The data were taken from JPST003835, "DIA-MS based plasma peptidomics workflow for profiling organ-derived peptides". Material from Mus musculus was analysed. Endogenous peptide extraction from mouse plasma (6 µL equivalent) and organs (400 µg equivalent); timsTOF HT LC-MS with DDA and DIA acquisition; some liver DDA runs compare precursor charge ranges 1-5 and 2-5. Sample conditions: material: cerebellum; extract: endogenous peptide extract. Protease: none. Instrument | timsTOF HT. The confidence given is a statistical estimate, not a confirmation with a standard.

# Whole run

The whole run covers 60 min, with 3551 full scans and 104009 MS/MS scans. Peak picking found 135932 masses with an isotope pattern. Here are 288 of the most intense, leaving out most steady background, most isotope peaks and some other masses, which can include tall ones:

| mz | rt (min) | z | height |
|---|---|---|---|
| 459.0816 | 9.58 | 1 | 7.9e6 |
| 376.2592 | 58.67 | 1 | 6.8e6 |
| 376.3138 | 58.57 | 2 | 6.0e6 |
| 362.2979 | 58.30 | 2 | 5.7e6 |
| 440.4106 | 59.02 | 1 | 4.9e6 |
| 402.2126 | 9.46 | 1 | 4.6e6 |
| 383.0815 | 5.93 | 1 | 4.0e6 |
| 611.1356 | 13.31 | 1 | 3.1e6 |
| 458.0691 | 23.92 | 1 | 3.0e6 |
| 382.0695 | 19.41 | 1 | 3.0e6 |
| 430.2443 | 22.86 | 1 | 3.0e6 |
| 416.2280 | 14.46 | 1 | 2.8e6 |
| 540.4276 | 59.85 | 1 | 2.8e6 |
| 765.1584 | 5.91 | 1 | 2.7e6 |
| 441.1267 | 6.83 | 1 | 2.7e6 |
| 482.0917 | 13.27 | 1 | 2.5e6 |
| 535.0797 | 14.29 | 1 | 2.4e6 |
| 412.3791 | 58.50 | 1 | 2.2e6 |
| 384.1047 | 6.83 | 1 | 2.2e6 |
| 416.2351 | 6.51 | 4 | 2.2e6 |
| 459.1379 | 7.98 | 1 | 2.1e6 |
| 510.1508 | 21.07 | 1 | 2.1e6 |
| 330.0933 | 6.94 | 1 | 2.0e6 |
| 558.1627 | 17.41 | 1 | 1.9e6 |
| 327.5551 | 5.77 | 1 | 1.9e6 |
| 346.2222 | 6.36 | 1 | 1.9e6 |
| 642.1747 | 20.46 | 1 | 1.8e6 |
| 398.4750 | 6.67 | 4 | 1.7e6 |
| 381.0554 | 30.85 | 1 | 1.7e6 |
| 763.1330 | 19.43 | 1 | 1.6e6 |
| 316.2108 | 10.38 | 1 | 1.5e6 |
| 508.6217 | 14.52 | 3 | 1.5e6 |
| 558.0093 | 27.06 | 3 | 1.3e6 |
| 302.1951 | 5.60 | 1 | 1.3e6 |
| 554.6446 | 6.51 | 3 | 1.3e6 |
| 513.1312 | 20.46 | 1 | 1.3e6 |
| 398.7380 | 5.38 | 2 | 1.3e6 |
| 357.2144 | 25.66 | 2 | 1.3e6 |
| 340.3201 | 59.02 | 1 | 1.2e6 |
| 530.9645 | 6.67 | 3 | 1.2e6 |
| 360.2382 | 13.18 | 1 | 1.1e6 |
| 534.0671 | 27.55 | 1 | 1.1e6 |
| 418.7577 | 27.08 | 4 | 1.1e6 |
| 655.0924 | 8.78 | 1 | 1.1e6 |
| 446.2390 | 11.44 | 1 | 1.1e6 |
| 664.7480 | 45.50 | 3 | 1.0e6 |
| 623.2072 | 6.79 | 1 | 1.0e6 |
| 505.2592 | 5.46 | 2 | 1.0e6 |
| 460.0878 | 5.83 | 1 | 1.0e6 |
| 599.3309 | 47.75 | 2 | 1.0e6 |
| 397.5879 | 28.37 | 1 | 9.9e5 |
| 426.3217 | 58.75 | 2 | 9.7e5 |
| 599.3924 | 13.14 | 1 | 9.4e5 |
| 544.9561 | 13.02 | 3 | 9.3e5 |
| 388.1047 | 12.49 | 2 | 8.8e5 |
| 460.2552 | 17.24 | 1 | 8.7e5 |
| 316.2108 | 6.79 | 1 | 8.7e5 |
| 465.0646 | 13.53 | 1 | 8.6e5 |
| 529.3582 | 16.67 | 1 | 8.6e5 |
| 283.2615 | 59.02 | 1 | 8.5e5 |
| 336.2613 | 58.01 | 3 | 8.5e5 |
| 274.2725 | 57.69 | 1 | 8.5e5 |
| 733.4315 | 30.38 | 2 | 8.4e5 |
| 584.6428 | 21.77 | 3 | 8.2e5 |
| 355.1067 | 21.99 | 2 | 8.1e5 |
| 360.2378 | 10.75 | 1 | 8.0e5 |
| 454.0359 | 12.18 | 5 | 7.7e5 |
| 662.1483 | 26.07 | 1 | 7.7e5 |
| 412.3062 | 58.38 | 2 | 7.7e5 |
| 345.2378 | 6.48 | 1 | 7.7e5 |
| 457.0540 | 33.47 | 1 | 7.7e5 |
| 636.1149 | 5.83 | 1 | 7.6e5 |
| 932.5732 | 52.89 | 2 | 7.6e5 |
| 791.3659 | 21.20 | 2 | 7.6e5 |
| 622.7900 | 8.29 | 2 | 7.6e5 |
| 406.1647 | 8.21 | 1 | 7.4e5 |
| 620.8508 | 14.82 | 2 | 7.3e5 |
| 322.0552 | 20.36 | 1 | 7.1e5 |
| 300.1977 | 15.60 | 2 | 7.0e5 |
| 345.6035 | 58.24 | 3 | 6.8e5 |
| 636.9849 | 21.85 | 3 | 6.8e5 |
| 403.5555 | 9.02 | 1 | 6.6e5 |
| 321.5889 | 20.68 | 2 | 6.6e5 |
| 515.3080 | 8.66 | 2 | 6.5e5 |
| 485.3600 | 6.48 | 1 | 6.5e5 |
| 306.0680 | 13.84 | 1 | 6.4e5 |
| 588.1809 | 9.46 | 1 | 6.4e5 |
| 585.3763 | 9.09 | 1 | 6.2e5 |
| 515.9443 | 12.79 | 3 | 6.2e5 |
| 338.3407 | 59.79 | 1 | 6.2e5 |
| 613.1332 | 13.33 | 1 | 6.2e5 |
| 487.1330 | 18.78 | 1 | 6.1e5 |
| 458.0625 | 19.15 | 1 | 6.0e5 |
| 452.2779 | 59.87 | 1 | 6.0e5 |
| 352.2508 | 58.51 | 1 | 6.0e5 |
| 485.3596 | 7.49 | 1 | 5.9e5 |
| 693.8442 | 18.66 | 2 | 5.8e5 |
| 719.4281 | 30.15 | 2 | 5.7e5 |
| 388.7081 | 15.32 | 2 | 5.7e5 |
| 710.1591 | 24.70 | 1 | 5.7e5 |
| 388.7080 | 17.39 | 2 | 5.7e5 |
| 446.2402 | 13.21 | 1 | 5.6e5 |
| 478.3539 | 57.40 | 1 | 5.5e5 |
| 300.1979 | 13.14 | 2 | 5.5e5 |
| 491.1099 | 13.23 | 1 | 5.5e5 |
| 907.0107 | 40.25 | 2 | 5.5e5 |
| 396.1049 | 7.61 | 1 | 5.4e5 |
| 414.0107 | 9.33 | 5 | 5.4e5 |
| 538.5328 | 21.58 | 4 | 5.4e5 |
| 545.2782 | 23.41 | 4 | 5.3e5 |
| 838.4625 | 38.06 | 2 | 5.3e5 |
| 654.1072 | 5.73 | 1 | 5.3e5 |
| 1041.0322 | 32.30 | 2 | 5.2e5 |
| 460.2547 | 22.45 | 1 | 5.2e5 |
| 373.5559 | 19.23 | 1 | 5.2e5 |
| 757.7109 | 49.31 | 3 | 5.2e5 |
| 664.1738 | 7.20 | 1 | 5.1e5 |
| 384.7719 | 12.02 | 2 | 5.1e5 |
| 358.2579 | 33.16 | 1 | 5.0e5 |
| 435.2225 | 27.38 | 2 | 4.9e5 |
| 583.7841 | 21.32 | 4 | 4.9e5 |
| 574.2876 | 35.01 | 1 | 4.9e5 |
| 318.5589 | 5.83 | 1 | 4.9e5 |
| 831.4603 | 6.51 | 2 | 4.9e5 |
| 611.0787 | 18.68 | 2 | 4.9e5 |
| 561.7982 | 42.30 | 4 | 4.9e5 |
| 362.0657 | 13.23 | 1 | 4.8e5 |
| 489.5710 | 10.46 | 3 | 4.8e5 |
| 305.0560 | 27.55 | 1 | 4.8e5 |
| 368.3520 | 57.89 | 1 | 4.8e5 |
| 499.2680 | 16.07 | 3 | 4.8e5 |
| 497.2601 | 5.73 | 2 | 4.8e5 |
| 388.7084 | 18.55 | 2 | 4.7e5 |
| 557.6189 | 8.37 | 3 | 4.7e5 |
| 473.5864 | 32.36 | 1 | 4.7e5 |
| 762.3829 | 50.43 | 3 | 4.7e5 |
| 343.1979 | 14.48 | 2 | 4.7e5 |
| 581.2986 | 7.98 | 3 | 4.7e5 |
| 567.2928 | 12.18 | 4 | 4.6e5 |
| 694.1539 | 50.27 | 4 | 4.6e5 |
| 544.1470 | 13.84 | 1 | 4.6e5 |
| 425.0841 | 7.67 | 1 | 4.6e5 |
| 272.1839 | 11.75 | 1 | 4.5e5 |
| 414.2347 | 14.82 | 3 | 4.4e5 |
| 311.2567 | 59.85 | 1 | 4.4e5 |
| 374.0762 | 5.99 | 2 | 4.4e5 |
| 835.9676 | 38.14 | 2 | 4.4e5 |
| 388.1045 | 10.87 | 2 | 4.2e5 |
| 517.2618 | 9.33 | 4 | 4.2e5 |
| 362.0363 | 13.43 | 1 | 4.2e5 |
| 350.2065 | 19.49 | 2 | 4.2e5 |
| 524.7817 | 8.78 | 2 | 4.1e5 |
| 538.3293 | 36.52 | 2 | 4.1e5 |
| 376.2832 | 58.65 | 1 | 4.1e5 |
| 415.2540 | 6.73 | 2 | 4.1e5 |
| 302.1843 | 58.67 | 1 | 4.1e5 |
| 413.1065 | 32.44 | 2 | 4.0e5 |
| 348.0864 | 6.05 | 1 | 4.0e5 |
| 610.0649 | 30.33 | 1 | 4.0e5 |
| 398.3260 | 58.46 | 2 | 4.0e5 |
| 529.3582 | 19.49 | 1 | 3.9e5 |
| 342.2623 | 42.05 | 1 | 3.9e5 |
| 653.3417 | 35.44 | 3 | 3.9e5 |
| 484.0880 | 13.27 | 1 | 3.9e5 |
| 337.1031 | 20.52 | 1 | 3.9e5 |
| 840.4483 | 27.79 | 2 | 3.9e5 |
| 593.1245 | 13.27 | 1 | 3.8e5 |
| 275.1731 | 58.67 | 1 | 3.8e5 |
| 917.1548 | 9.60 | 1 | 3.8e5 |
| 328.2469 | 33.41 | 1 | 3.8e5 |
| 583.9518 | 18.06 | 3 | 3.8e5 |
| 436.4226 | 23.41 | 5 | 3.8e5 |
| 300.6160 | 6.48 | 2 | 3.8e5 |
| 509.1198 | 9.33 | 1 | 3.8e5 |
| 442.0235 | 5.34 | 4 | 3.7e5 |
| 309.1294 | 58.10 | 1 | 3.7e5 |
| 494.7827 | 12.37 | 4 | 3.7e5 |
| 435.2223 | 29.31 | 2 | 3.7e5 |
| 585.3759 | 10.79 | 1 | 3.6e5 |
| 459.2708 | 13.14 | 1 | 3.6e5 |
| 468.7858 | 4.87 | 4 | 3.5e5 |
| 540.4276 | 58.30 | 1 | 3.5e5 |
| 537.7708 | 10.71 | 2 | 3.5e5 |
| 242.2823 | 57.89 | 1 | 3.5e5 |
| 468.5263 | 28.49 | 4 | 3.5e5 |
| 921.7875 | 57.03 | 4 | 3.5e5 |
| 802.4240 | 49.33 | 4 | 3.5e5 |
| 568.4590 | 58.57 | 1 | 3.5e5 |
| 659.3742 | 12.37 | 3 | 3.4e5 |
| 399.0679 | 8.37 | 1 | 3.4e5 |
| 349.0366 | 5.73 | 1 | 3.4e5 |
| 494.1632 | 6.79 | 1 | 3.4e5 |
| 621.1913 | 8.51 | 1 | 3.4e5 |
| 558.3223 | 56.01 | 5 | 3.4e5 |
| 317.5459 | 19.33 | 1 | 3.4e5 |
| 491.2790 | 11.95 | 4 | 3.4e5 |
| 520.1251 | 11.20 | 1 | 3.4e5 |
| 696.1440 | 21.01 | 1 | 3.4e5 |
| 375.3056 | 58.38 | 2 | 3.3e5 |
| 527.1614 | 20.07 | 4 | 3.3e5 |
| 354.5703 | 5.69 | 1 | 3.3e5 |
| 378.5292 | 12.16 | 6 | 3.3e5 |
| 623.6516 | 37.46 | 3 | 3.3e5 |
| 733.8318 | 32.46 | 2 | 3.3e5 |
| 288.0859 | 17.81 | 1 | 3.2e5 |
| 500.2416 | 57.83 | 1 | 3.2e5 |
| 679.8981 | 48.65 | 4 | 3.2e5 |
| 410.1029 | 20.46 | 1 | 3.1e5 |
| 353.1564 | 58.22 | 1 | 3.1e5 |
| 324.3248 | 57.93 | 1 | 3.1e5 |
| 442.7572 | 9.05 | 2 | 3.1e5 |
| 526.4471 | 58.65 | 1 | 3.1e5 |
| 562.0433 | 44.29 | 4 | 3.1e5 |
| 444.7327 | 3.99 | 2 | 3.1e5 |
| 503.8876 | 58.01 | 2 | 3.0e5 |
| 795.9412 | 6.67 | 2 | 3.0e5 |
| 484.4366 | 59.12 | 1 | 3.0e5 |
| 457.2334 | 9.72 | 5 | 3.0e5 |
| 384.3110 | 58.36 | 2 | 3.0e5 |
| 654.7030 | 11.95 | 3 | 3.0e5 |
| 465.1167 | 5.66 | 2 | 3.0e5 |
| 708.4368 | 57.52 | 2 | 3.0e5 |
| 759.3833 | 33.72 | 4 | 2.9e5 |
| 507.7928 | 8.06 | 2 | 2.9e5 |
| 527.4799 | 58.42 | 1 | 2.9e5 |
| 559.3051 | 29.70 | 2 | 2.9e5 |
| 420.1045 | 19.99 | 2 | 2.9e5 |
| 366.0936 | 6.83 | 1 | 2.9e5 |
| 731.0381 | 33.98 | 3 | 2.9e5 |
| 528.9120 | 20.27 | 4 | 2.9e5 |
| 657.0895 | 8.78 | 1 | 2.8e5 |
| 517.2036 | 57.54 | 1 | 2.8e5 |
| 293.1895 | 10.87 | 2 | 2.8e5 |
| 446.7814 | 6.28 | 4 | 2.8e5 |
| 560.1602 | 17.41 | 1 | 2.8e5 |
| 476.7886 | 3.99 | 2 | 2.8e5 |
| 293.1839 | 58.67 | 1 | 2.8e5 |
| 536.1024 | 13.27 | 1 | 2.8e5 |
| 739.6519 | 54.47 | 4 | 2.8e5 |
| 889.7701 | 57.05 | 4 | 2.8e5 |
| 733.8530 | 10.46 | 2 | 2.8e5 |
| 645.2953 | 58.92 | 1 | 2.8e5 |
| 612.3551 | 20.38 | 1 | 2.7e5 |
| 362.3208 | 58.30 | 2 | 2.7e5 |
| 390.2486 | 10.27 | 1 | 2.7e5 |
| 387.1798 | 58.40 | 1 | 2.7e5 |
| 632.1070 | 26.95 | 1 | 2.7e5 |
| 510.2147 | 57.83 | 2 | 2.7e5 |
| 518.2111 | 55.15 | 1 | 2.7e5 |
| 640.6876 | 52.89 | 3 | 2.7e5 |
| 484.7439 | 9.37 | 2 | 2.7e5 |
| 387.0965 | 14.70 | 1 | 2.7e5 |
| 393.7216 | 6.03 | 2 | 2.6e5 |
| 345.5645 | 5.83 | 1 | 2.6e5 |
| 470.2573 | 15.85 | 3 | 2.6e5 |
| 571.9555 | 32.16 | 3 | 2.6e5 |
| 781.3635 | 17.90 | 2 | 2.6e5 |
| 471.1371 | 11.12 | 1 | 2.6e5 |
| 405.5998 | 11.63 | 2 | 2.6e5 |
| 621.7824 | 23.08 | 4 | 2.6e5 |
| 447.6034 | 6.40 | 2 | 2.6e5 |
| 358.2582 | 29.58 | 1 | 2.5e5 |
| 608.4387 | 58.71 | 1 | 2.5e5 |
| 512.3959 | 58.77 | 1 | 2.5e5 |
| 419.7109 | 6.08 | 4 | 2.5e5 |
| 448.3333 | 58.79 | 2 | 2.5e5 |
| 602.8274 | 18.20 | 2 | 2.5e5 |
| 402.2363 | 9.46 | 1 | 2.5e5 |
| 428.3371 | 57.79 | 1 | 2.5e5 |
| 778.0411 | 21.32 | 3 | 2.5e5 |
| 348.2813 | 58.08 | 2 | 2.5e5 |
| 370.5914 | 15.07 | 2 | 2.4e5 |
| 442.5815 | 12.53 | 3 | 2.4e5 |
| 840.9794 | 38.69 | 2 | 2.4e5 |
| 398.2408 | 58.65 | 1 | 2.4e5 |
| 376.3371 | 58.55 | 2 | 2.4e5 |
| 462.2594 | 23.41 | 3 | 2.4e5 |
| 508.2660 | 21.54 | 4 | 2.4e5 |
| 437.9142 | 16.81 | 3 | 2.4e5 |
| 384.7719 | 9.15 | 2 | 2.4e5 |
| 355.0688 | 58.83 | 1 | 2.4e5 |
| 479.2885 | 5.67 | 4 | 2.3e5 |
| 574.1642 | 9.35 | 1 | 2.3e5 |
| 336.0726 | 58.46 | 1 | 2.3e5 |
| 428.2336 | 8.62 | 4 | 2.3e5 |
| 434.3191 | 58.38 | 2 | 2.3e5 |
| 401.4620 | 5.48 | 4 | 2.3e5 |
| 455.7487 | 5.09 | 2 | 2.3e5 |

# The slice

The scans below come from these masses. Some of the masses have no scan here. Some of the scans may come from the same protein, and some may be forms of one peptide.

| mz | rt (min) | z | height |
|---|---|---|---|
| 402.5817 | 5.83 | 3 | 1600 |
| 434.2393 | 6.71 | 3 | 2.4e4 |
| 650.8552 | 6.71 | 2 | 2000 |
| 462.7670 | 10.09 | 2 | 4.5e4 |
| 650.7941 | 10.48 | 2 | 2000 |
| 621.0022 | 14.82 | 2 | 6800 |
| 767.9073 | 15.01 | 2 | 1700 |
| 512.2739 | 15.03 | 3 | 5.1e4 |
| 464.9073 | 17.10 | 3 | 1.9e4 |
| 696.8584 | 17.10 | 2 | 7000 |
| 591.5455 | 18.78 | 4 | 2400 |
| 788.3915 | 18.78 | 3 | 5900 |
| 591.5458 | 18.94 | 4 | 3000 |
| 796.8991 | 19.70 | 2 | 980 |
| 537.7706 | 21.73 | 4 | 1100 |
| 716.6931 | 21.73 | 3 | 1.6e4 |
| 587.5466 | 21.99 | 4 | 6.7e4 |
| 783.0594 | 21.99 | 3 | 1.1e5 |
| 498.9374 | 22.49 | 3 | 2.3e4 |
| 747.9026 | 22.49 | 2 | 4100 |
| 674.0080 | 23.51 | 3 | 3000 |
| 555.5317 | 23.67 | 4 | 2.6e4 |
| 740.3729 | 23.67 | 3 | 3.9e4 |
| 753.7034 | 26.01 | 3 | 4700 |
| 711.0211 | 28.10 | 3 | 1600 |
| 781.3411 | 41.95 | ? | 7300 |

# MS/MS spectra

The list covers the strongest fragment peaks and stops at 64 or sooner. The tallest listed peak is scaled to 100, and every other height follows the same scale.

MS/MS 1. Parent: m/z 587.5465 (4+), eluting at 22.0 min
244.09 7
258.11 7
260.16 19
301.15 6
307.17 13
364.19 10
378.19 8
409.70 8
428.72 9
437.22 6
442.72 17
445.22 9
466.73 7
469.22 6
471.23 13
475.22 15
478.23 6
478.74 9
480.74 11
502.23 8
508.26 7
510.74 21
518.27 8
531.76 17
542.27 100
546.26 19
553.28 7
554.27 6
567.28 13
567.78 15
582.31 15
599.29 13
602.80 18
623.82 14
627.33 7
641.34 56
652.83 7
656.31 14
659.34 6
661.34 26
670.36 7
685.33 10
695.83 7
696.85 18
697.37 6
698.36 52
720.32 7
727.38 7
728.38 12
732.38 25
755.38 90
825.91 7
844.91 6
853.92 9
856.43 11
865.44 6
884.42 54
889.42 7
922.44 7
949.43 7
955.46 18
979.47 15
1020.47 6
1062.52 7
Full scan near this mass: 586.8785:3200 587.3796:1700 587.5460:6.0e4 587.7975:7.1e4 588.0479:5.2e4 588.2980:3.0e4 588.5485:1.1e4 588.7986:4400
Best candidate: AQRADVGGEAAGTAINHSHMLLQ - 0.99
Ions assigned: internal GGE = 244.09, internal GEA = 258.11, y2+ = 260.16, b8++ = 378.19, b9++ = 442.72, b10-H2O++ = 469.22, internal QRAD = 471.23, b10++ = 478.23, b5+ = 542.27, y10++ = 582.31, y11-H2O++ = 623.82, b6+ = 641.34, y12-NH3++ = 652.83, y12++ = 661.34, a7+ = 670.36, y13++ = 696.85, b7+ = 698.36, a8+ = 727.38, y6+ = 728.38, y14++ = 732.38, b8+ = 755.38, b18-H2O++ = 844.91, b18++ = 853.92, a9+ = 856.43, y7+ = 865.44, b9+ = 884.42, b19++ = 922.44, b10+ = 955.46, y8+ = 979.47

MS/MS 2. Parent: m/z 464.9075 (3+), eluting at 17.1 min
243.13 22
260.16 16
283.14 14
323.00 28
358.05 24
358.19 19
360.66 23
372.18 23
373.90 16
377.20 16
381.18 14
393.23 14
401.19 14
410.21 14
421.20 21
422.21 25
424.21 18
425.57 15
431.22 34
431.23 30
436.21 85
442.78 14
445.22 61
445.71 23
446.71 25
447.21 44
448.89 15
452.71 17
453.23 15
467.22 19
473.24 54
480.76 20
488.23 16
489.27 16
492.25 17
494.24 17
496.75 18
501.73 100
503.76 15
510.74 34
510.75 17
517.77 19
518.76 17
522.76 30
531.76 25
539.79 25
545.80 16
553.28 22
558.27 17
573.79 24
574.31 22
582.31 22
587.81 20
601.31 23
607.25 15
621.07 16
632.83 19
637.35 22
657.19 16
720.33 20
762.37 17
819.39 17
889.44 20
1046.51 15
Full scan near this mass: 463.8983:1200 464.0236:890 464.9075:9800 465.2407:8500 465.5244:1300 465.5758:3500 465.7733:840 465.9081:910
Compared with scan 1, the neutral mass is about 954.46 Da lighter. The peaks in common include that scan's y2+ and y10++. Shifted by that mass, divided by the ion's charge: scan 1's b19++ to 445.22 (b9++ here).
Best candidate: AGTAINHSHMLLQ - 0.90
Ions assigned: y2-NH3+ = 243.13, y2+ = 260.16, b4-H2O+ = 283.14, y7-H2O++ = 424.21, b9-H2O++ = 436.21, b9++ = 445.22, b10-H2O++ = 501.73, b10++ = 510.74, b11-H2O++ = 558.27, y10-NH3++ = 573.79, y10++ = 582.31, y11++ = 632.83, b9+ = 889.44

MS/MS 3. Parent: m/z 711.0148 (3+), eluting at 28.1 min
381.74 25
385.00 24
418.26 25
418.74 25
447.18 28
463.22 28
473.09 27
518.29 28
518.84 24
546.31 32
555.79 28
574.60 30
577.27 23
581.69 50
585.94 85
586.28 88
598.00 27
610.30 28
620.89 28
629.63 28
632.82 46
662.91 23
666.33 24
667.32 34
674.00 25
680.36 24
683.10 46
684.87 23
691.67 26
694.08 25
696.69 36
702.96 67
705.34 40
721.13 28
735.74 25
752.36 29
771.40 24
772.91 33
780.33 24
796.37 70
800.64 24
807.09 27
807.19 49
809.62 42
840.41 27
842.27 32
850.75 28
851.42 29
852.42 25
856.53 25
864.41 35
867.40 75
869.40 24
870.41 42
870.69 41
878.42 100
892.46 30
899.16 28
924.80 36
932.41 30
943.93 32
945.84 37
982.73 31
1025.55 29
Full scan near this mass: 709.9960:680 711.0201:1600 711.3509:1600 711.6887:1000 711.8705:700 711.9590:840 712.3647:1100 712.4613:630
Best candidate: (pyro)-QRADVGGEAAGTAINHSHMLL - 0.90
Ions assigned: b6+ = 610.30, y12++ = 632.82, b7+ = 667.32, p-NH3+++ = 705.34, b8+ = 796.37, y7+ = 851.42, b9+ = 867.40, b18-H2O++ = 869.40, b18++ = 878.42, b19++ = 943.93

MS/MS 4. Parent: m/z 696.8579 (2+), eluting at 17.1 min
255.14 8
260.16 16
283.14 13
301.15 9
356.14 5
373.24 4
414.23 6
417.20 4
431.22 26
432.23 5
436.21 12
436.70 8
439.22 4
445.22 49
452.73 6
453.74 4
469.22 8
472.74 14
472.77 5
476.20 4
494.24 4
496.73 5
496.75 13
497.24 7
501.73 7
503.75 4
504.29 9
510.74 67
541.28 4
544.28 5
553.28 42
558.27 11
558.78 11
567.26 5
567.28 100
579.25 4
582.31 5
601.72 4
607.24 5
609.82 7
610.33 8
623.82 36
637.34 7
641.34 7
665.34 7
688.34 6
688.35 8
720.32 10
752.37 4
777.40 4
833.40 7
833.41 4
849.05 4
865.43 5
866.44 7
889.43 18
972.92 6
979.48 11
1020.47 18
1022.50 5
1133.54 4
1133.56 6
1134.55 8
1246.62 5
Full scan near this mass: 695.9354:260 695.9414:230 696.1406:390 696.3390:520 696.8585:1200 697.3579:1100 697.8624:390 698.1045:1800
Same neutral mass as scan 2, at another charge and at about the same time. Recurring here: scan 2's b9+, b9++, b10++, y2+ and y10++.
Best candidate: AGTAINHSHMLLQ - 0.99
Ions assigned: y2+ = 260.16, b4-H2O+ = 283.14, b4+ = 301.15, internal SHM = 356.14, y3+ = 373.24, b5+ = 414.23, b9-H2O++ = 436.21, b9-NH3++ = 436.70, b9++ = 445.22, internal SHML = 469.22, internal NHSH = 476.20, b10-H2O++ = 501.73, y4+ = 504.29, b10++ = 510.74, b11-H2O++ = 558.27, b11-NH3++ = 558.78, b11++ = 567.28, y10++ = 582.31, b12++ = 623.82, y5+ = 641.34, b7+ = 665.34, p-NH3++ = 688.34, b8+ = 752.37, y7+ = 865.43, b9+ = 889.43, y8+ = 979.48, b10+ = 1020.47, b11+ = 1133.56, b11+ isotope = 1134.55, b12+ = 1246.62

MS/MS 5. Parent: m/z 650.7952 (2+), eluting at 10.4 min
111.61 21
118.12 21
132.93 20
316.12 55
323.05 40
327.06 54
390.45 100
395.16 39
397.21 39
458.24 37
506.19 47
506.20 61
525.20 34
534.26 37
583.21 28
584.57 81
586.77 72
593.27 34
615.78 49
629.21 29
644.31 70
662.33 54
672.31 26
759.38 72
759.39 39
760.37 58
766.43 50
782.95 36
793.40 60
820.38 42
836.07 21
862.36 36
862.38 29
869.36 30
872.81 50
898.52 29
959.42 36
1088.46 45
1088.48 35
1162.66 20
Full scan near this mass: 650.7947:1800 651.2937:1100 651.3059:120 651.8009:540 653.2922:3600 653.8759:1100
Best candidate: EPGEEPQHPSPP - 0.99
Ions assigned: internal GEE = 316.12, b4-H2O+ = 395.16, y4+ = 397.21, y5+ = 534.26, b11++ = 593.27, y6-H2O+ = 644.31, y6+ = 662.33, y7+ = 759.38, b10+ = 1088.46

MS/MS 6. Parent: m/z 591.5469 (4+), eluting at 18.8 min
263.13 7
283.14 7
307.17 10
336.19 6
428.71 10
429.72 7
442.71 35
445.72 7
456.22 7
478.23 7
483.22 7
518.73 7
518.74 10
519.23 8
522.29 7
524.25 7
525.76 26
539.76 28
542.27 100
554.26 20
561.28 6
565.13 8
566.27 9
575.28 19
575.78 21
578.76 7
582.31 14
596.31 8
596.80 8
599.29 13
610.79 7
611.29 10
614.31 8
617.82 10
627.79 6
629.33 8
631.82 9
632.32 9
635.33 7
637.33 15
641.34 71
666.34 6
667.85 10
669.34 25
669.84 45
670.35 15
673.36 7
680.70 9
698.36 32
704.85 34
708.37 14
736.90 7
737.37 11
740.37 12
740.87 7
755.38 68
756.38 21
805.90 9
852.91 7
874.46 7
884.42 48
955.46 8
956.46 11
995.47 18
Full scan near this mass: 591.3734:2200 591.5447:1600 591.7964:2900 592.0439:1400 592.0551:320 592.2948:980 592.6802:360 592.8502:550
Against scan 1, the neutral mass is about 16.00 Da heavier. Recurring here: that scan's b5+, b6+, b7+, b8+, b9+, b9++, b10+ and b10++. Shifted by that mass, divided by the ion's charge: scan 1's y8+ to 995.47, y12++ to 669.34, y13++ to 704.85, y14++ to 740.37.
Best candidate: AQRADVGGEAAGTAINHSHM(ox)LLQ - 0.90
Ions assigned: b5-NH3++ = 263.13, b9++ = 442.71, b10++ = 478.23, b5-H2O+ = 524.25, b5+ = 542.27, y11-H2O++ = 631.82, y11-H2O++ isotope = 632.32, y12-CH4SO++ = 637.33, b6+ = 641.34, y12++ = 669.34, b7+ = 698.36, y13++ = 704.85, y14-CH4SO++ = 708.37, b8-H2O+ = 737.37, y14++ = 740.37, b8+ = 755.38, y17-H2O++ = 852.91, b9+ = 884.42, b10+ = 955.46, y8+ = 995.47

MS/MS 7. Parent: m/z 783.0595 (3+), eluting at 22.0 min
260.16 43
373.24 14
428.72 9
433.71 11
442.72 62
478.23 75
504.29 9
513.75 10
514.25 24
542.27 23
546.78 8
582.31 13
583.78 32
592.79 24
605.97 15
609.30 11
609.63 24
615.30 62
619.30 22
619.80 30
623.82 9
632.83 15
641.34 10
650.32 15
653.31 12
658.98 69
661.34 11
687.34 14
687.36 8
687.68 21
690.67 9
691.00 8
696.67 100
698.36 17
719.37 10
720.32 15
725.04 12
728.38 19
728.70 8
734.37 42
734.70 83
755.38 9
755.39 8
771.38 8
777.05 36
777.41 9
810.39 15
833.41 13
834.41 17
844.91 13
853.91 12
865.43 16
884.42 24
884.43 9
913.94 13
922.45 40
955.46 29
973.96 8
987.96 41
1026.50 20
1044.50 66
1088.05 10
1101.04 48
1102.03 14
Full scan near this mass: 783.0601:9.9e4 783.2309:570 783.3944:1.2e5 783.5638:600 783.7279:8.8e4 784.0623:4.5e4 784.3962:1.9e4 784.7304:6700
Same neutral mass as scan 1, at another charge and at about the same time. The peaks in common include scan 1's b10++, b18++, b19++, y2+, y6+, y7+, y10++ and y12++.
Best candidate: AQRADVGGEAAGTAINHSHMLLQ - 0.99
Ions assigned: y2+ = 260.16, y3+ = 373.24, b9-H2O++ = 433.71, b9++ = 442.72, b10++ = 478.23, y4+ = 504.29, b11++ = 513.75, b5+ = 542.27, y9++ = 546.78, y10++ = 582.31, b13-H2O++ = 583.78, b13++ = 592.79, b14-H2O++ = 619.30, b14-H2O++ isotope = 619.80, y11-H2O++ = 623.82, y11++ = 632.83, b6+ = 641.34, y12++ = 661.34, b7+ = 698.36, y6+ = 728.38, b8+ = 755.38, p-H2O+++ = 777.05, b17++ = 810.39, b18-H2O++ = 844.91, b18++ = 853.91, y7+ = 865.43, b9+ = 884.42, b19-NH3++ = 913.94, b19++ = 922.45, b10+ = 955.46, b20++ = 987.96, b11+ = 1026.50, b21++ = 1044.50, b22++ = 1101.04

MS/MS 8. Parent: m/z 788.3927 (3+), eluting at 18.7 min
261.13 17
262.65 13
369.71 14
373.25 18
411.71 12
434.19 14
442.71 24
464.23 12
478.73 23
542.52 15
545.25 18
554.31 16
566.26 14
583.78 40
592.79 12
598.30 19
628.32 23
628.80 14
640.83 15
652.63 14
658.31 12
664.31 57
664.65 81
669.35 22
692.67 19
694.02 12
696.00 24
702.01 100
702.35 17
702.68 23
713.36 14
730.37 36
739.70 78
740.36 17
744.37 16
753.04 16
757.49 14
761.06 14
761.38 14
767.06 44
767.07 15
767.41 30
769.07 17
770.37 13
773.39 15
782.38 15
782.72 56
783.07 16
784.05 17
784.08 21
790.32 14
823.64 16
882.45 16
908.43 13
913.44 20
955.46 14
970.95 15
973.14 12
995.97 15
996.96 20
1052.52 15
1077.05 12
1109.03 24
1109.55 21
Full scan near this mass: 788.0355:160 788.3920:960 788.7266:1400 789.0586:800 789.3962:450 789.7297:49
The same neutral mass as scan 6, at another charge and at about the same time. Shared peaks include that scan's b9++, b10+, y12++ and y14++.
Best candidate: AQRADVGGEAAGTAINHSHM(ox)LLQ - 0.90
Ions assigned: y3+ = 373.25, b9++ = 442.71, b13-H2O++ = 583.78, b13++ = 592.79, b14++ = 628.32, y11++ = 640.83, y12++ = 669.35, y14++ = 740.36, y6+ = 744.37, p-CH4SO+++ = 767.06, p-H2O+++ = 782.38, p-NH3+++ = 782.72, b19-H2O++ = 913.44, b10+ = 955.46, b20++ = 995.97, b21++ = 1052.52, b22++ = 1109.03

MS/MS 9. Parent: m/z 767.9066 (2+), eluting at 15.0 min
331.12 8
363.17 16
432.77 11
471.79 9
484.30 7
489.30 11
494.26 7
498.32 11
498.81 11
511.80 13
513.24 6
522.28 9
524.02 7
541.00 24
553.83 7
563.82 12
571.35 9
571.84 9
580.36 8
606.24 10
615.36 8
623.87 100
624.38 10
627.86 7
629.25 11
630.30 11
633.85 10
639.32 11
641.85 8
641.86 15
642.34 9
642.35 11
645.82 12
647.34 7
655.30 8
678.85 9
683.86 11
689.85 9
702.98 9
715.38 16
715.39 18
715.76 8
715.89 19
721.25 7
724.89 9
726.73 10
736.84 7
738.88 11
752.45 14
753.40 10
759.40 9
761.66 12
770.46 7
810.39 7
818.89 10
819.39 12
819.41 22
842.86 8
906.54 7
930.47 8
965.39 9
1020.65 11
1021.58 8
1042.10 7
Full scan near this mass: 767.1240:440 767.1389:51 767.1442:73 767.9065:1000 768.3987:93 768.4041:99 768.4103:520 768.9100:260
Best candidate: (ac)-MDPKDRKKIQFS - 0.99
Ions assigned: y3-H2O+ = 363.17, y4+ = 494.26, y10-NH3++ = 615.36, y10++ = 623.87, b5+ = 629.25, b10++ = 641.85, b10++ isotope = 642.35, b11++ = 715.39, b11++ isotope = 715.89, p-NH3++ = 759.40, y7+ = 906.54, y8+ = 1021.58

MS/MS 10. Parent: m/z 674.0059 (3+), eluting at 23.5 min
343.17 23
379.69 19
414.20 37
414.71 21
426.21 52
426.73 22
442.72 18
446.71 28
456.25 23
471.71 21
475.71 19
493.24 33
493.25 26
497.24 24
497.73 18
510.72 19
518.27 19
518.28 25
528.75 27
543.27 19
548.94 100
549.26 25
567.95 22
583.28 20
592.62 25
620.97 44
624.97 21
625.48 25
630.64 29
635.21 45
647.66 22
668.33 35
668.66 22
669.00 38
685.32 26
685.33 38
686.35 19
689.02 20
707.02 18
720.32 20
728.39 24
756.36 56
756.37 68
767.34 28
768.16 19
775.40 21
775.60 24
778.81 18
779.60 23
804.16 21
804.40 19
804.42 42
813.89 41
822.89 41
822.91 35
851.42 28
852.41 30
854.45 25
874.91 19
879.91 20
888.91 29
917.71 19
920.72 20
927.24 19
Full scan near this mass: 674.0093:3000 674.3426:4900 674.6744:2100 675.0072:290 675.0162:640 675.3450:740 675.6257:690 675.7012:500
Against scan 3, the neutral mass is about 111.03 Da lighter. Shared peaks include scan 3's y7+. Moved by the same mass, divided by the ion's charge: scan 3's b8+ to 685.33 (b7+ here), b18++ to 822.89 (b17++ here).
Best candidate: RADVGGEAAGTAINHSHMLL - 0.90
Ions assigned: b3+ = 343.17, b9++ = 414.20, y7++ = 426.21, b10++ = 442.72, b11++ = 493.24, y9++ = 518.28, b12++ = 528.75, y13++ = 668.33, b7+ = 685.33, b8+ = 756.36, b17-H2O++ = 813.89, b17++ = 822.89, y7+ = 851.42, b18-NH3++ = 879.91

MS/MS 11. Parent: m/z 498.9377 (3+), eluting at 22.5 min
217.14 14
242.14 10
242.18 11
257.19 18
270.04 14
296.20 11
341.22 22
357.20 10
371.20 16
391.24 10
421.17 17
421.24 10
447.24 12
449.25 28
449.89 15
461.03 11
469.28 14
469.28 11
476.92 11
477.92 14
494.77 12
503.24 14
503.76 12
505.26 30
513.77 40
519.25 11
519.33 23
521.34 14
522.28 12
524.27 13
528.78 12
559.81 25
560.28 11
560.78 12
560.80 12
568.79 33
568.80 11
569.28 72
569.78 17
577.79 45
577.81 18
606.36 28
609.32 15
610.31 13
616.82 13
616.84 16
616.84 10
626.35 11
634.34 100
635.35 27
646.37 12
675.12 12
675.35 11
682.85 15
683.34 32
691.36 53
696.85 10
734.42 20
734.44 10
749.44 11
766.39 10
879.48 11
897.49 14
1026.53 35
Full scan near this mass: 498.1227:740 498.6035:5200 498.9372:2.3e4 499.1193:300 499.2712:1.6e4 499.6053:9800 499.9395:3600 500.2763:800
Best candidate: LNLQEYQSKKLM - 0.99
Ions assigned: internal KK = 257.19, b3+ = 341.22, y3+ = 391.24, internal QEY = 421.17, y7++ = 449.25, b4+ = 469.28, y8++ = 513.77, y4+ = 519.33, y9-H2O++ = 568.79, y9-NH3++ = 569.28, y9++ = 577.79, y5+ = 606.36, b10++ = 616.84, y10++ = 634.34, y11-NH3++ = 682.85, y11++ = 691.36, y6+ = 734.42, y7-H2O+ = 879.48, y7+ = 897.49, y8+ = 1026.53

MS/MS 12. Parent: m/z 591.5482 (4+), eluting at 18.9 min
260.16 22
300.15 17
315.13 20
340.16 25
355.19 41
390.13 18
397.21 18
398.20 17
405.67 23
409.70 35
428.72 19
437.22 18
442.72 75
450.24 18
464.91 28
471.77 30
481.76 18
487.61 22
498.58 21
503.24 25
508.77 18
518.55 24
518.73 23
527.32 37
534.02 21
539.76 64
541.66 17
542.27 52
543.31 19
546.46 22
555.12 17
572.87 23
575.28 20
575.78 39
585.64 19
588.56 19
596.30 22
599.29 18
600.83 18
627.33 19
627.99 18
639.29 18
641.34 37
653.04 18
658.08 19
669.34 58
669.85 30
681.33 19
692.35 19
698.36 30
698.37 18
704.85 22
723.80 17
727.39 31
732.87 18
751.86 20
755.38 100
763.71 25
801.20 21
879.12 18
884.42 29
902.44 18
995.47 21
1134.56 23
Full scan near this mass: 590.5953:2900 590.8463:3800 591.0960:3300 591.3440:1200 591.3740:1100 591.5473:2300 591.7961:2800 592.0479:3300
Same precursor as scan 6 and at about the same time. The peaks in common include that scan's b6+, b7+, b8+, b9+, b9++, y8+, y12++ and y13++.
Best candidate: AQRADVGGEAAGTAINHSHM(ox)LLQ - 0.90
Ions assigned: y2+ = 260.16, b9++ = 442.72, b5+ = 542.27, b6+ = 641.34, y12++ = 669.34, b7-NH3+ = 681.33, b7+ = 698.36, y13++ = 704.85, a8+ = 727.39, b16-H2O++ = 732.87, b8+ = 755.38, b9+ = 884.42, y18-H2O++ = 902.44, y8+ = 995.47

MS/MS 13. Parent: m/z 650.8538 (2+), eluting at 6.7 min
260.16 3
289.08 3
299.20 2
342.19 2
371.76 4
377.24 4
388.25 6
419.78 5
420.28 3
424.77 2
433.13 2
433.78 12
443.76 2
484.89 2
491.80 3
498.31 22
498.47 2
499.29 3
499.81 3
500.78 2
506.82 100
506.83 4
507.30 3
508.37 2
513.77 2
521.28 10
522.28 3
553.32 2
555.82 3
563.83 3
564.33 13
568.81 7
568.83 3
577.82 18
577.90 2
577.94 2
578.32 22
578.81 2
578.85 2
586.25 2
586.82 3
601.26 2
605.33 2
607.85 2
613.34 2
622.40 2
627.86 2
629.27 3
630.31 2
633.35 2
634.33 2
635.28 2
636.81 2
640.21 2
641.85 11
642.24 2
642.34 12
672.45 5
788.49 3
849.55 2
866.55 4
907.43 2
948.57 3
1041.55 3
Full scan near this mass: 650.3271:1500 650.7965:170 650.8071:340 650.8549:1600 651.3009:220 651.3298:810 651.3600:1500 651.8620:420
Relative to scan 9, the neutral mass is about 234.11 Da lighter. Shared peaks include that scan's b5+. Moved by the same mass, divided by the ion's charge: that scan's y4+ to 260.16 (y2+ here), y7+ to 672.45 (y5+ here), y10++ to 506.82 (y8++ here).
Best candidate: (ac)-MDPKDRKKIQ - 0.95
Ions assigned: y2+ = 260.16, b2+ = 289.08, y3+ = 388.25, y8-NH3++ = 498.31, y8++ = 506.82, b8++ = 521.28, y9-NH3++ = 555.82, y9++ = 564.33, b9-H2O++ = 568.81, b9++ = 577.82, b9++ isotope = 578.32, a5+ = 601.26, b5+ = 629.27, p-H2O++ = 641.85, p-NH3++ = 642.34, y5+ = 672.45, b8+ = 1041.55

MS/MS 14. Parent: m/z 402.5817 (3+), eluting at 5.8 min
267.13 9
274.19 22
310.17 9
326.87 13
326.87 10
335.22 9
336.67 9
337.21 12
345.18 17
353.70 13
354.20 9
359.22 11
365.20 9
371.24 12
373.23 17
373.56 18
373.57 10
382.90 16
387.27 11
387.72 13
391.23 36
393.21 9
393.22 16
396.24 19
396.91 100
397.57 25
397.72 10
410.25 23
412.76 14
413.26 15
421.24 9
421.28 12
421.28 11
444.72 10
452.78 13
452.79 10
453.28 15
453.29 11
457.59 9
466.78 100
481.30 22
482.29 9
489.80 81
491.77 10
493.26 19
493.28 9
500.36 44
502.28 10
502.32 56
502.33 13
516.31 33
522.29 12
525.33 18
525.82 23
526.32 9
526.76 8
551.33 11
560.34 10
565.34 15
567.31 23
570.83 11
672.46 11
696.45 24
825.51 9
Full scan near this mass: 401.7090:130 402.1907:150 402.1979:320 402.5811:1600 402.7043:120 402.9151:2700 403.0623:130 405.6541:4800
Best candidate: ARHQGRLLVR - 0.99
Ions assigned: b5-NH3++ = 267.13, y2+ = 274.19, y8+++ = 326.87, a3+ = 337.21, b6-NH3++ = 345.18, b6++ = 353.70, b3+ = 365.20, y3+ = 387.27, p-NH3+++ = 396.91, b7++ = 410.25, y7-NH3++ = 412.76, y7++ = 421.28, b8++ = 466.78, y8++ = 489.80, b4+ = 493.26, y4+ = 500.36, b9++ = 516.31, y6-NH3+ = 696.45

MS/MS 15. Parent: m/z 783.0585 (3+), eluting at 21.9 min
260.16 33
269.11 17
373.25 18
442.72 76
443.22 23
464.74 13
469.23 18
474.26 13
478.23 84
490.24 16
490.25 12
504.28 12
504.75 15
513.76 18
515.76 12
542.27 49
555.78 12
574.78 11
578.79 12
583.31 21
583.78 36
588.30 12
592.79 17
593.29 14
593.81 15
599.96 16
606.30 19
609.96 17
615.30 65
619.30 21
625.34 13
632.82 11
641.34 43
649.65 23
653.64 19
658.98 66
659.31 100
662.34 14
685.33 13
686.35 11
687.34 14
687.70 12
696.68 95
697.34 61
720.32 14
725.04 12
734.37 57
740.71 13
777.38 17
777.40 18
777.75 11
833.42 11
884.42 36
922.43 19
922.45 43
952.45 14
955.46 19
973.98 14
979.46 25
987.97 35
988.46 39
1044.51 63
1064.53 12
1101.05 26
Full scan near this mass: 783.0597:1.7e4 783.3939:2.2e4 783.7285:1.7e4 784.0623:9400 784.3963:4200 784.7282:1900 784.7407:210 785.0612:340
Same precursor as scan 7 and at about the same time. Recurring here: scan 7's b19++, b20++, b21++, b22++, y2+, y3+, y4+ and y11++.
Best candidate: AQRADVGGEAAGTAINHSHMLLQ - 0.99
Ions assigned: y2+ = 260.16, internal HM = 269.11, y3+ = 373.25, b9++ = 442.72, b10-H2O++ = 469.23, b10++ = 478.23, y8++ = 490.24, y4+ = 504.28, b11-H2O++ = 504.75, b11++ = 513.76, b5+ = 542.27, b13-H2O++ = 583.78, b13++ = 592.79, b14-H2O++ = 619.30, y11++ = 632.82, b6+ = 641.34, p-NH3+++ = 777.38, b9+ = 884.42, b19++ = 922.45, y19-NH3++ = 952.45, b10+ = 955.46, y8+ = 979.46, b20++ = 987.97, b21++ = 1044.51, b22++ = 1101.05

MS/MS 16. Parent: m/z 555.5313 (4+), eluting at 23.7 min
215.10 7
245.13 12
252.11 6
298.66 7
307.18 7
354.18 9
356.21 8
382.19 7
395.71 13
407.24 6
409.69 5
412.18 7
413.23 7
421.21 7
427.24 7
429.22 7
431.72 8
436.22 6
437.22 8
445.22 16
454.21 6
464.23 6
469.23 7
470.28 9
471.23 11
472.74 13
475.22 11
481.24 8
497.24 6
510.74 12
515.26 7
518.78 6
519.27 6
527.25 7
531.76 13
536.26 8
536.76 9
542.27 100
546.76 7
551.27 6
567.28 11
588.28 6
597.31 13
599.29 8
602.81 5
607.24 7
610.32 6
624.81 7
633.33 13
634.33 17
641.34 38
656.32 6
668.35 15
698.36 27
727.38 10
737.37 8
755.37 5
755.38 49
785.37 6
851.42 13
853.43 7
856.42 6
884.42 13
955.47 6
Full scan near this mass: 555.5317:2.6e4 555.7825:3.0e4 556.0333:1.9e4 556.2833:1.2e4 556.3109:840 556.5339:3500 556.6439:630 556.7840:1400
Relative to scan 15, this peptide measures about 128.06 Da lighter. Shared peaks include scan 15's b5+, b6+, b9+ and b10+. Moved by the same mass: that scan's y8+ to 851.42 (y7+ here).
Best candidate: AQRADVGGEAAGTAINHSHMLL - 0.99
Ions assigned: internal DV = 215.10, b3+ = 356.21, internal HML = 382.19, b4+ = 427.24, b10-H2O++ = 469.23, internal QRAD = 471.23, b5+ = 542.27, y11++ = 597.31, b6+ = 641.34, y13++ = 668.35, b7+ = 698.36, a8+ = 727.38, y6+ = 737.37, b8+ = 755.38, y7+ = 851.42, b9+ = 884.42, b10+ = 955.47

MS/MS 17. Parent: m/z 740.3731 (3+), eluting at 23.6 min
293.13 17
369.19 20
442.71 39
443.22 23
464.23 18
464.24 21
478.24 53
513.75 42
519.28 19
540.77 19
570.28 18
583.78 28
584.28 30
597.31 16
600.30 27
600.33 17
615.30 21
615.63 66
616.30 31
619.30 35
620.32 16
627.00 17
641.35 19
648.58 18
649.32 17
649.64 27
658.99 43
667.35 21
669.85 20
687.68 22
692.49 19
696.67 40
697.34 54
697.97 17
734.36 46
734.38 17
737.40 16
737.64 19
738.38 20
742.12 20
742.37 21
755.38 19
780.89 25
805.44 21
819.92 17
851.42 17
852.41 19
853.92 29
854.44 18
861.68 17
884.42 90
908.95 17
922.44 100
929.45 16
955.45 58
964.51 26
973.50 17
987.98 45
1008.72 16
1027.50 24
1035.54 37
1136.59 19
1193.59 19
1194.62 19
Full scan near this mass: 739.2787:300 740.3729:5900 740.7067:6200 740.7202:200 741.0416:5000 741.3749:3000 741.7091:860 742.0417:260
Same neutral mass as scan 16, at another charge and at about the same time. The peaks in common include that scan's b8+, b9+, b10+, y7+ and y11++.
Best candidate: AQRADVGGEAAGTAINHSHMLL - 0.99
Ions assigned: y6++ = 369.19, b9++ = 442.71, b10++ = 478.24, b11++ = 513.75, b13-H2O++ = 583.78, b13-NH3++ = 584.28, y11++ = 597.31, b14-H2O++ = 619.30, p-H2O+++ = 734.36, b8+ = 755.38, y16-H2O++ = 780.89, y7+ = 851.42, b18++ = 853.92, b9+ = 884.42, b19++ = 922.44, b10+ = 955.45, y8+ = 964.51, b20++ = 987.98, y9+ = 1035.54, y10+ = 1136.59

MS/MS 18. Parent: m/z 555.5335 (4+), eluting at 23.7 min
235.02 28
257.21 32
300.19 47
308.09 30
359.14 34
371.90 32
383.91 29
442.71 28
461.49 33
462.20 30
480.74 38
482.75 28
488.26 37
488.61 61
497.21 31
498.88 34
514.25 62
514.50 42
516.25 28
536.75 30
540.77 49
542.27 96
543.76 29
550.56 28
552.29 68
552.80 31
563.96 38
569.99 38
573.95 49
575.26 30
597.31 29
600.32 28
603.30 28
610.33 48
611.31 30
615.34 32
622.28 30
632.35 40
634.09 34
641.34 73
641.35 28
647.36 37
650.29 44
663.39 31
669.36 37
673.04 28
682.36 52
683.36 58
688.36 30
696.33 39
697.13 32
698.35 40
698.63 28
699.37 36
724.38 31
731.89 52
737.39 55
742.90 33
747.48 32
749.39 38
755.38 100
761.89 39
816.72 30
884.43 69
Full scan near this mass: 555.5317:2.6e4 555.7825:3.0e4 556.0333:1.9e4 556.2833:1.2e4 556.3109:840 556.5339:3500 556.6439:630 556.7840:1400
Same neutral mass as scan 17, at another charge and at about the same time. Shared peaks include scan 17's b8+, b9+, b9++ and y11++.
Best candidate: AQRADVGGEAAGTAINHSHMLL - 0.90
Ions assigned: b9++ = 442.71, y8++ = 482.75, b5+ = 542.27, y11++ = 597.31, y5+ = 600.32, b6+ = 641.34, b7+ = 698.35, y6+ = 737.39, b8+ = 755.38, b9+ = 884.43

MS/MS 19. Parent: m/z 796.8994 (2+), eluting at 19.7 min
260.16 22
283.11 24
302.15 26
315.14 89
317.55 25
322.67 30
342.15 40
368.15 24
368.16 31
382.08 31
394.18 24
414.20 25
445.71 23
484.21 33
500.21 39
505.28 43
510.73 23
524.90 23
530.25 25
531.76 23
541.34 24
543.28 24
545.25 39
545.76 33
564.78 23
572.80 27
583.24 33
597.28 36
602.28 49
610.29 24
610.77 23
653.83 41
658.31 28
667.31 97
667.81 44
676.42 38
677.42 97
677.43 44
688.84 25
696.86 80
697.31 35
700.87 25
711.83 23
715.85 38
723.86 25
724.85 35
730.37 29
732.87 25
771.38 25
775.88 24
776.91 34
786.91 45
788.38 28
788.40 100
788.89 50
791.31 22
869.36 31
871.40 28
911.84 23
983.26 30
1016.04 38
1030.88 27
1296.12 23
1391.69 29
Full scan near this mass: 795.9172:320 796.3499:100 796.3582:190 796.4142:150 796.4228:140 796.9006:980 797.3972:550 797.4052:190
Best candidate: unknown

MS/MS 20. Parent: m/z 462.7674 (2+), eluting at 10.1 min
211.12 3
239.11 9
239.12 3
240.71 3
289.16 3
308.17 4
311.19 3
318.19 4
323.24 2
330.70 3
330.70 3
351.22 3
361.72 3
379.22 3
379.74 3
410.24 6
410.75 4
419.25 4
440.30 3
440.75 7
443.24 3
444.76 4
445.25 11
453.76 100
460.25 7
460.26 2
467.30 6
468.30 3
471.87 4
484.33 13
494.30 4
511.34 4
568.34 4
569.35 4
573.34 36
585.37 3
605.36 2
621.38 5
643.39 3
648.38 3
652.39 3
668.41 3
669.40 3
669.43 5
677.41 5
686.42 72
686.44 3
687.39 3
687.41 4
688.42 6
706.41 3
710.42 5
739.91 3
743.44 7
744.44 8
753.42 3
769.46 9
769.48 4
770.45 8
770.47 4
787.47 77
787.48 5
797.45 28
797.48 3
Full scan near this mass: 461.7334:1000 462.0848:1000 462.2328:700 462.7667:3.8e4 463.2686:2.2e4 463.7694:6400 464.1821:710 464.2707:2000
Best candidate: HTLIRTPS - 0.99
Ions assigned: a2+ = 211.12, b2+ = 239.11, b5++ = 311.19, b6++ = 361.72, p-H2O++ = 453.76, y4+ = 460.25, internal IRTP = 468.30, internal TLIR = 484.33, y5+ = 573.34, b5+ = 621.38, y6-H2O+ = 668.41, y6-NH3+ = 669.40, y6+ = 686.42, y7-H2O+ = 769.46, y7-NH3+ = 770.45, y7+ = 787.47

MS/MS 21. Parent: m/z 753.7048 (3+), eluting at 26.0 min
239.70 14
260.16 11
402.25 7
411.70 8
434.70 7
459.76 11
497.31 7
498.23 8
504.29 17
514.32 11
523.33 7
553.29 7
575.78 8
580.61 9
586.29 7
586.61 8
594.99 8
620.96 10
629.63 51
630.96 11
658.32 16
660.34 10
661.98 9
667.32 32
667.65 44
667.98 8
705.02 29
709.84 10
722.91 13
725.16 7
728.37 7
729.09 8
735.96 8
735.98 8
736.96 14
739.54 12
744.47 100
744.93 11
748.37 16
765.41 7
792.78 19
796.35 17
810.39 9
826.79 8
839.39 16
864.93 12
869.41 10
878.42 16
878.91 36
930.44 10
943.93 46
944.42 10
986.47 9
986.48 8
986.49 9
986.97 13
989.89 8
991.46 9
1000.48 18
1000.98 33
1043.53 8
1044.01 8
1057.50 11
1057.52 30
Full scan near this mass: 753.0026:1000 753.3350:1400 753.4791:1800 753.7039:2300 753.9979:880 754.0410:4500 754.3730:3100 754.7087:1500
Relative to scan 3, the neutral mass is about 128.07 Da heavier. Shared peaks include that scan's b7+, b8+, b18++ and b19++.
Best candidate: (pyro)-QRADVGGEAAGTAINHSHMLLQ - 0.90
Ions assigned: y2+ = 260.16, b11++ = 498.23, y4+ = 504.29, b7+ = 667.32, y6+ = 728.37, b8+ = 796.35, b18-H2O++ = 869.41, b18++ = 878.42, b19++ = 943.93, b20-H2O++ = 991.46, b20++ = 1000.48, b20++ isotope = 1000.98

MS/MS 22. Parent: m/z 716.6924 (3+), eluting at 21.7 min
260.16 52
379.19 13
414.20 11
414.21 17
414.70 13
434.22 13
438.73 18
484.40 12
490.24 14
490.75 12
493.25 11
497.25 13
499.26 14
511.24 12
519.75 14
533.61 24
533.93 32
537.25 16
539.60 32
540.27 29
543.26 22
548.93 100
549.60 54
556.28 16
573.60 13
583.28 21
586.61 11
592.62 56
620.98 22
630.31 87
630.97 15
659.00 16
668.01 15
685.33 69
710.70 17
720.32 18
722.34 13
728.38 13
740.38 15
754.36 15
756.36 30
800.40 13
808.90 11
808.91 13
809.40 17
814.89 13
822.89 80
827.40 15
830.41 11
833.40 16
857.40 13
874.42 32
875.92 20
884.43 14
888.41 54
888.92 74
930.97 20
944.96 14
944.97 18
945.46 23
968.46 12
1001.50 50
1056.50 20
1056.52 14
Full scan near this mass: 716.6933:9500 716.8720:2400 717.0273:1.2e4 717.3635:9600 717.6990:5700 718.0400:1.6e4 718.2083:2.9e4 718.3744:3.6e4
Relative to scan 10, this peptide measures about 128.06 Da heavier. Recurring here: scan 10's b7+, b8+, b9++ and b17++. Moved by the same mass, divided by the ion's charge: that scan's y7++ to 490.24 (y8++ here).
Best candidate: RADVGGEAAGTAINHSHMLLQ - 0.99
Ions assigned: y2+ = 260.16, b9++ = 414.20, y8++ = 490.24, b5+ = 499.26, b12-H2O++ = 519.75, b6+ = 556.28, b7+ = 685.33, p-H2O+++ = 710.70, y6+ = 728.38, b16++ = 754.36, b8+ = 756.36, b17++ = 822.89, b9+ = 827.40, b10+ = 884.43, b18++ = 888.41, b18++ isotope = 888.92, b19++ = 944.96, b19++ isotope = 945.46, b20++ = 1001.50, b12+ = 1056.50

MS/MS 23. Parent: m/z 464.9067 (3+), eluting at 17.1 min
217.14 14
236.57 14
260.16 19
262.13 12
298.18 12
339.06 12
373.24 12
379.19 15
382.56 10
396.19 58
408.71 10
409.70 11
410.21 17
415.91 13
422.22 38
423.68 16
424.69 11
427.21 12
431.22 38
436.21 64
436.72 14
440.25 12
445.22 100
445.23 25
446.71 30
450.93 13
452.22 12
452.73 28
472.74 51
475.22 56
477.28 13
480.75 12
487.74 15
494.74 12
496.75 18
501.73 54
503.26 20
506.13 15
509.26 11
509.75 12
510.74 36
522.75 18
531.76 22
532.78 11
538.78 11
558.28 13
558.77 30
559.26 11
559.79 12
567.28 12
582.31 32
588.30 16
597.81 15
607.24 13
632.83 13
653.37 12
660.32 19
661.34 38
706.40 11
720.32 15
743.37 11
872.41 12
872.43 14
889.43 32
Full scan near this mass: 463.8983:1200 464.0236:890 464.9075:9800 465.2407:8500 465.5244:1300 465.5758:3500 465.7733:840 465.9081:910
The same precursor as scan 2 and at about the same time. Recurring here: that scan's b9+, b9++, b10++, y2+, y10++ and y11++.
Best candidate: AGTAINHSHMLLQ - 0.99
Ions assigned: y2+ = 260.16, y3+ = 373.24, b9-H2O++ = 436.21, b9++ = 445.22, b10-H2O++ = 501.73, b10++ = 510.74, b11-H2O++ = 558.28, b11-NH3++ = 558.77, b11++ = 567.28, y10++ = 582.31, y11++ = 632.83, y12++ = 661.34, b9-NH3+ = 872.41, b9+ = 889.43

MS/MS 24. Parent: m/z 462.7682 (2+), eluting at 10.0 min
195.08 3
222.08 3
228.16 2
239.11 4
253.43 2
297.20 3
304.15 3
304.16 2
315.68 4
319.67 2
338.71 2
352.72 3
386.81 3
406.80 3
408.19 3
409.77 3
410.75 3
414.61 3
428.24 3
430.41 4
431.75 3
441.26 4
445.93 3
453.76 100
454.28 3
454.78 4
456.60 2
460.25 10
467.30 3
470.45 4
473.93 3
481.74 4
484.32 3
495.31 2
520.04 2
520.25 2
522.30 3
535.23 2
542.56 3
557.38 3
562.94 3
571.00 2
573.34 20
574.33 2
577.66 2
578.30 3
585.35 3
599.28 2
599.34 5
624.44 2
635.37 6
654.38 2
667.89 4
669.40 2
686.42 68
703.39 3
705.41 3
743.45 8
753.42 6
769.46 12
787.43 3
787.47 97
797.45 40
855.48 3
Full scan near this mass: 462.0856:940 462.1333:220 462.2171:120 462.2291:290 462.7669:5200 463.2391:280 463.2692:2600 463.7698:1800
The same precursor as scan 20 and at about the same time. The peaks in common include that scan's b2+, y4+, y5+, y6+ and y7+.
Best candidate: HTLIRTPS - 0.99
Ions assigned: b2+ = 239.11, y3+ = 304.15, p-H2O++ = 453.76, y4+ = 460.25, internal TLIR = 484.32, y5+ = 573.34, y6-NH3+ = 669.40, y6+ = 686.42, b6-NH3+ = 705.41, y7-H2O+ = 769.46, y7+ = 787.47

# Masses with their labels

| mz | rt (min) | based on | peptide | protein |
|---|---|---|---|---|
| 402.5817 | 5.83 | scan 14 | ARHQGRLLVR | Btbd17 |
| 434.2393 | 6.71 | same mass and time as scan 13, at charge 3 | (ac)-MDPKDRKKIQ | Ppp1r1b |
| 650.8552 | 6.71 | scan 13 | (ac)-MDPKDRKKIQ | Ppp1r1b |
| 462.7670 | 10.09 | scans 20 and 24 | HTLIRTPS | Btbd17 |
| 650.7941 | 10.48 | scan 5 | EPGEEPQHPSPP | Ppp1r1b |
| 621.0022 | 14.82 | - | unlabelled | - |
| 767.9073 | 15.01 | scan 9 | (ac)-MDPKDRKKIQFS | Ppp1r1b |
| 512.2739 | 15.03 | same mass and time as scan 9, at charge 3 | (ac)-MDPKDRKKIQFS | Ppp1r1b |
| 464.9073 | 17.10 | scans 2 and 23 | AGTAINHSHMLLQ | Btbd17 |
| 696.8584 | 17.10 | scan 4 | AGTAINHSHMLLQ | Btbd17 |
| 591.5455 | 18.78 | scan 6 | AQRADVGGEAAGTAINHSHM(ox)LLQ | Btbd17 |
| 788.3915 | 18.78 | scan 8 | AQRADVGGEAAGTAINHSHM(ox)LLQ | Btbd17 |
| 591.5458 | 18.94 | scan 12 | AQRADVGGEAAGTAINHSHM(ox)LLQ | Btbd17 |
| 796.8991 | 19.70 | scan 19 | unlabelled | - |
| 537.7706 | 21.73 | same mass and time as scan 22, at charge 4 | RADVGGEAAGTAINHSHMLLQ | Btbd17 |
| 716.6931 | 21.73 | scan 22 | RADVGGEAAGTAINHSHMLLQ | Btbd17 |
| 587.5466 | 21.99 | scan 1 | AQRADVGGEAAGTAINHSHMLLQ | Btbd17 |
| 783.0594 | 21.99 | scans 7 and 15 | AQRADVGGEAAGTAINHSHMLLQ | Btbd17 |
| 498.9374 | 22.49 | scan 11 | LNLQEYQSKKLM | Suclg2 |
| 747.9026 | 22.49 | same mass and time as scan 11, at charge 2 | LNLQEYQSKKLM | Suclg2 |
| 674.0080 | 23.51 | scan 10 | RADVGGEAAGTAINHSHMLL | Btbd17 |
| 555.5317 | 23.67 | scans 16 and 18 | AQRADVGGEAAGTAINHSHMLL | Btbd17 |
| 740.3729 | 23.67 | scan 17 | AQRADVGGEAAGTAINHSHMLL | Btbd17 |
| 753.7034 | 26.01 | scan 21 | (pyro)-QRADVGGEAAGTAINHSHMLLQ | Btbd17 |
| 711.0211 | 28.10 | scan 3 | (pyro)-QRADVGGEAAGTAINHSHMLL | Btbd17 |
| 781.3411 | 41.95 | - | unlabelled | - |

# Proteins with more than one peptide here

- Scans 1, 2, 3, 4, 6, 7, 8, 10, 12, 14, 15, 16, 17, 18, 20, 21, 22, 23 and 24: 9 peptides of BTB/POZ domain-containing protein 17 (Btbd17, Q9DB72). These scans cover residues 29-51, 417-426 and 471-478 of its 478 residues.
- Scans 5, 9 and 13: 3 peptides of Protein phosphatase 1 regulatory subunit 1B (Ppp1r1b, Q60829). These scans cover residues 1-12 and 183-194 of its 194 residues.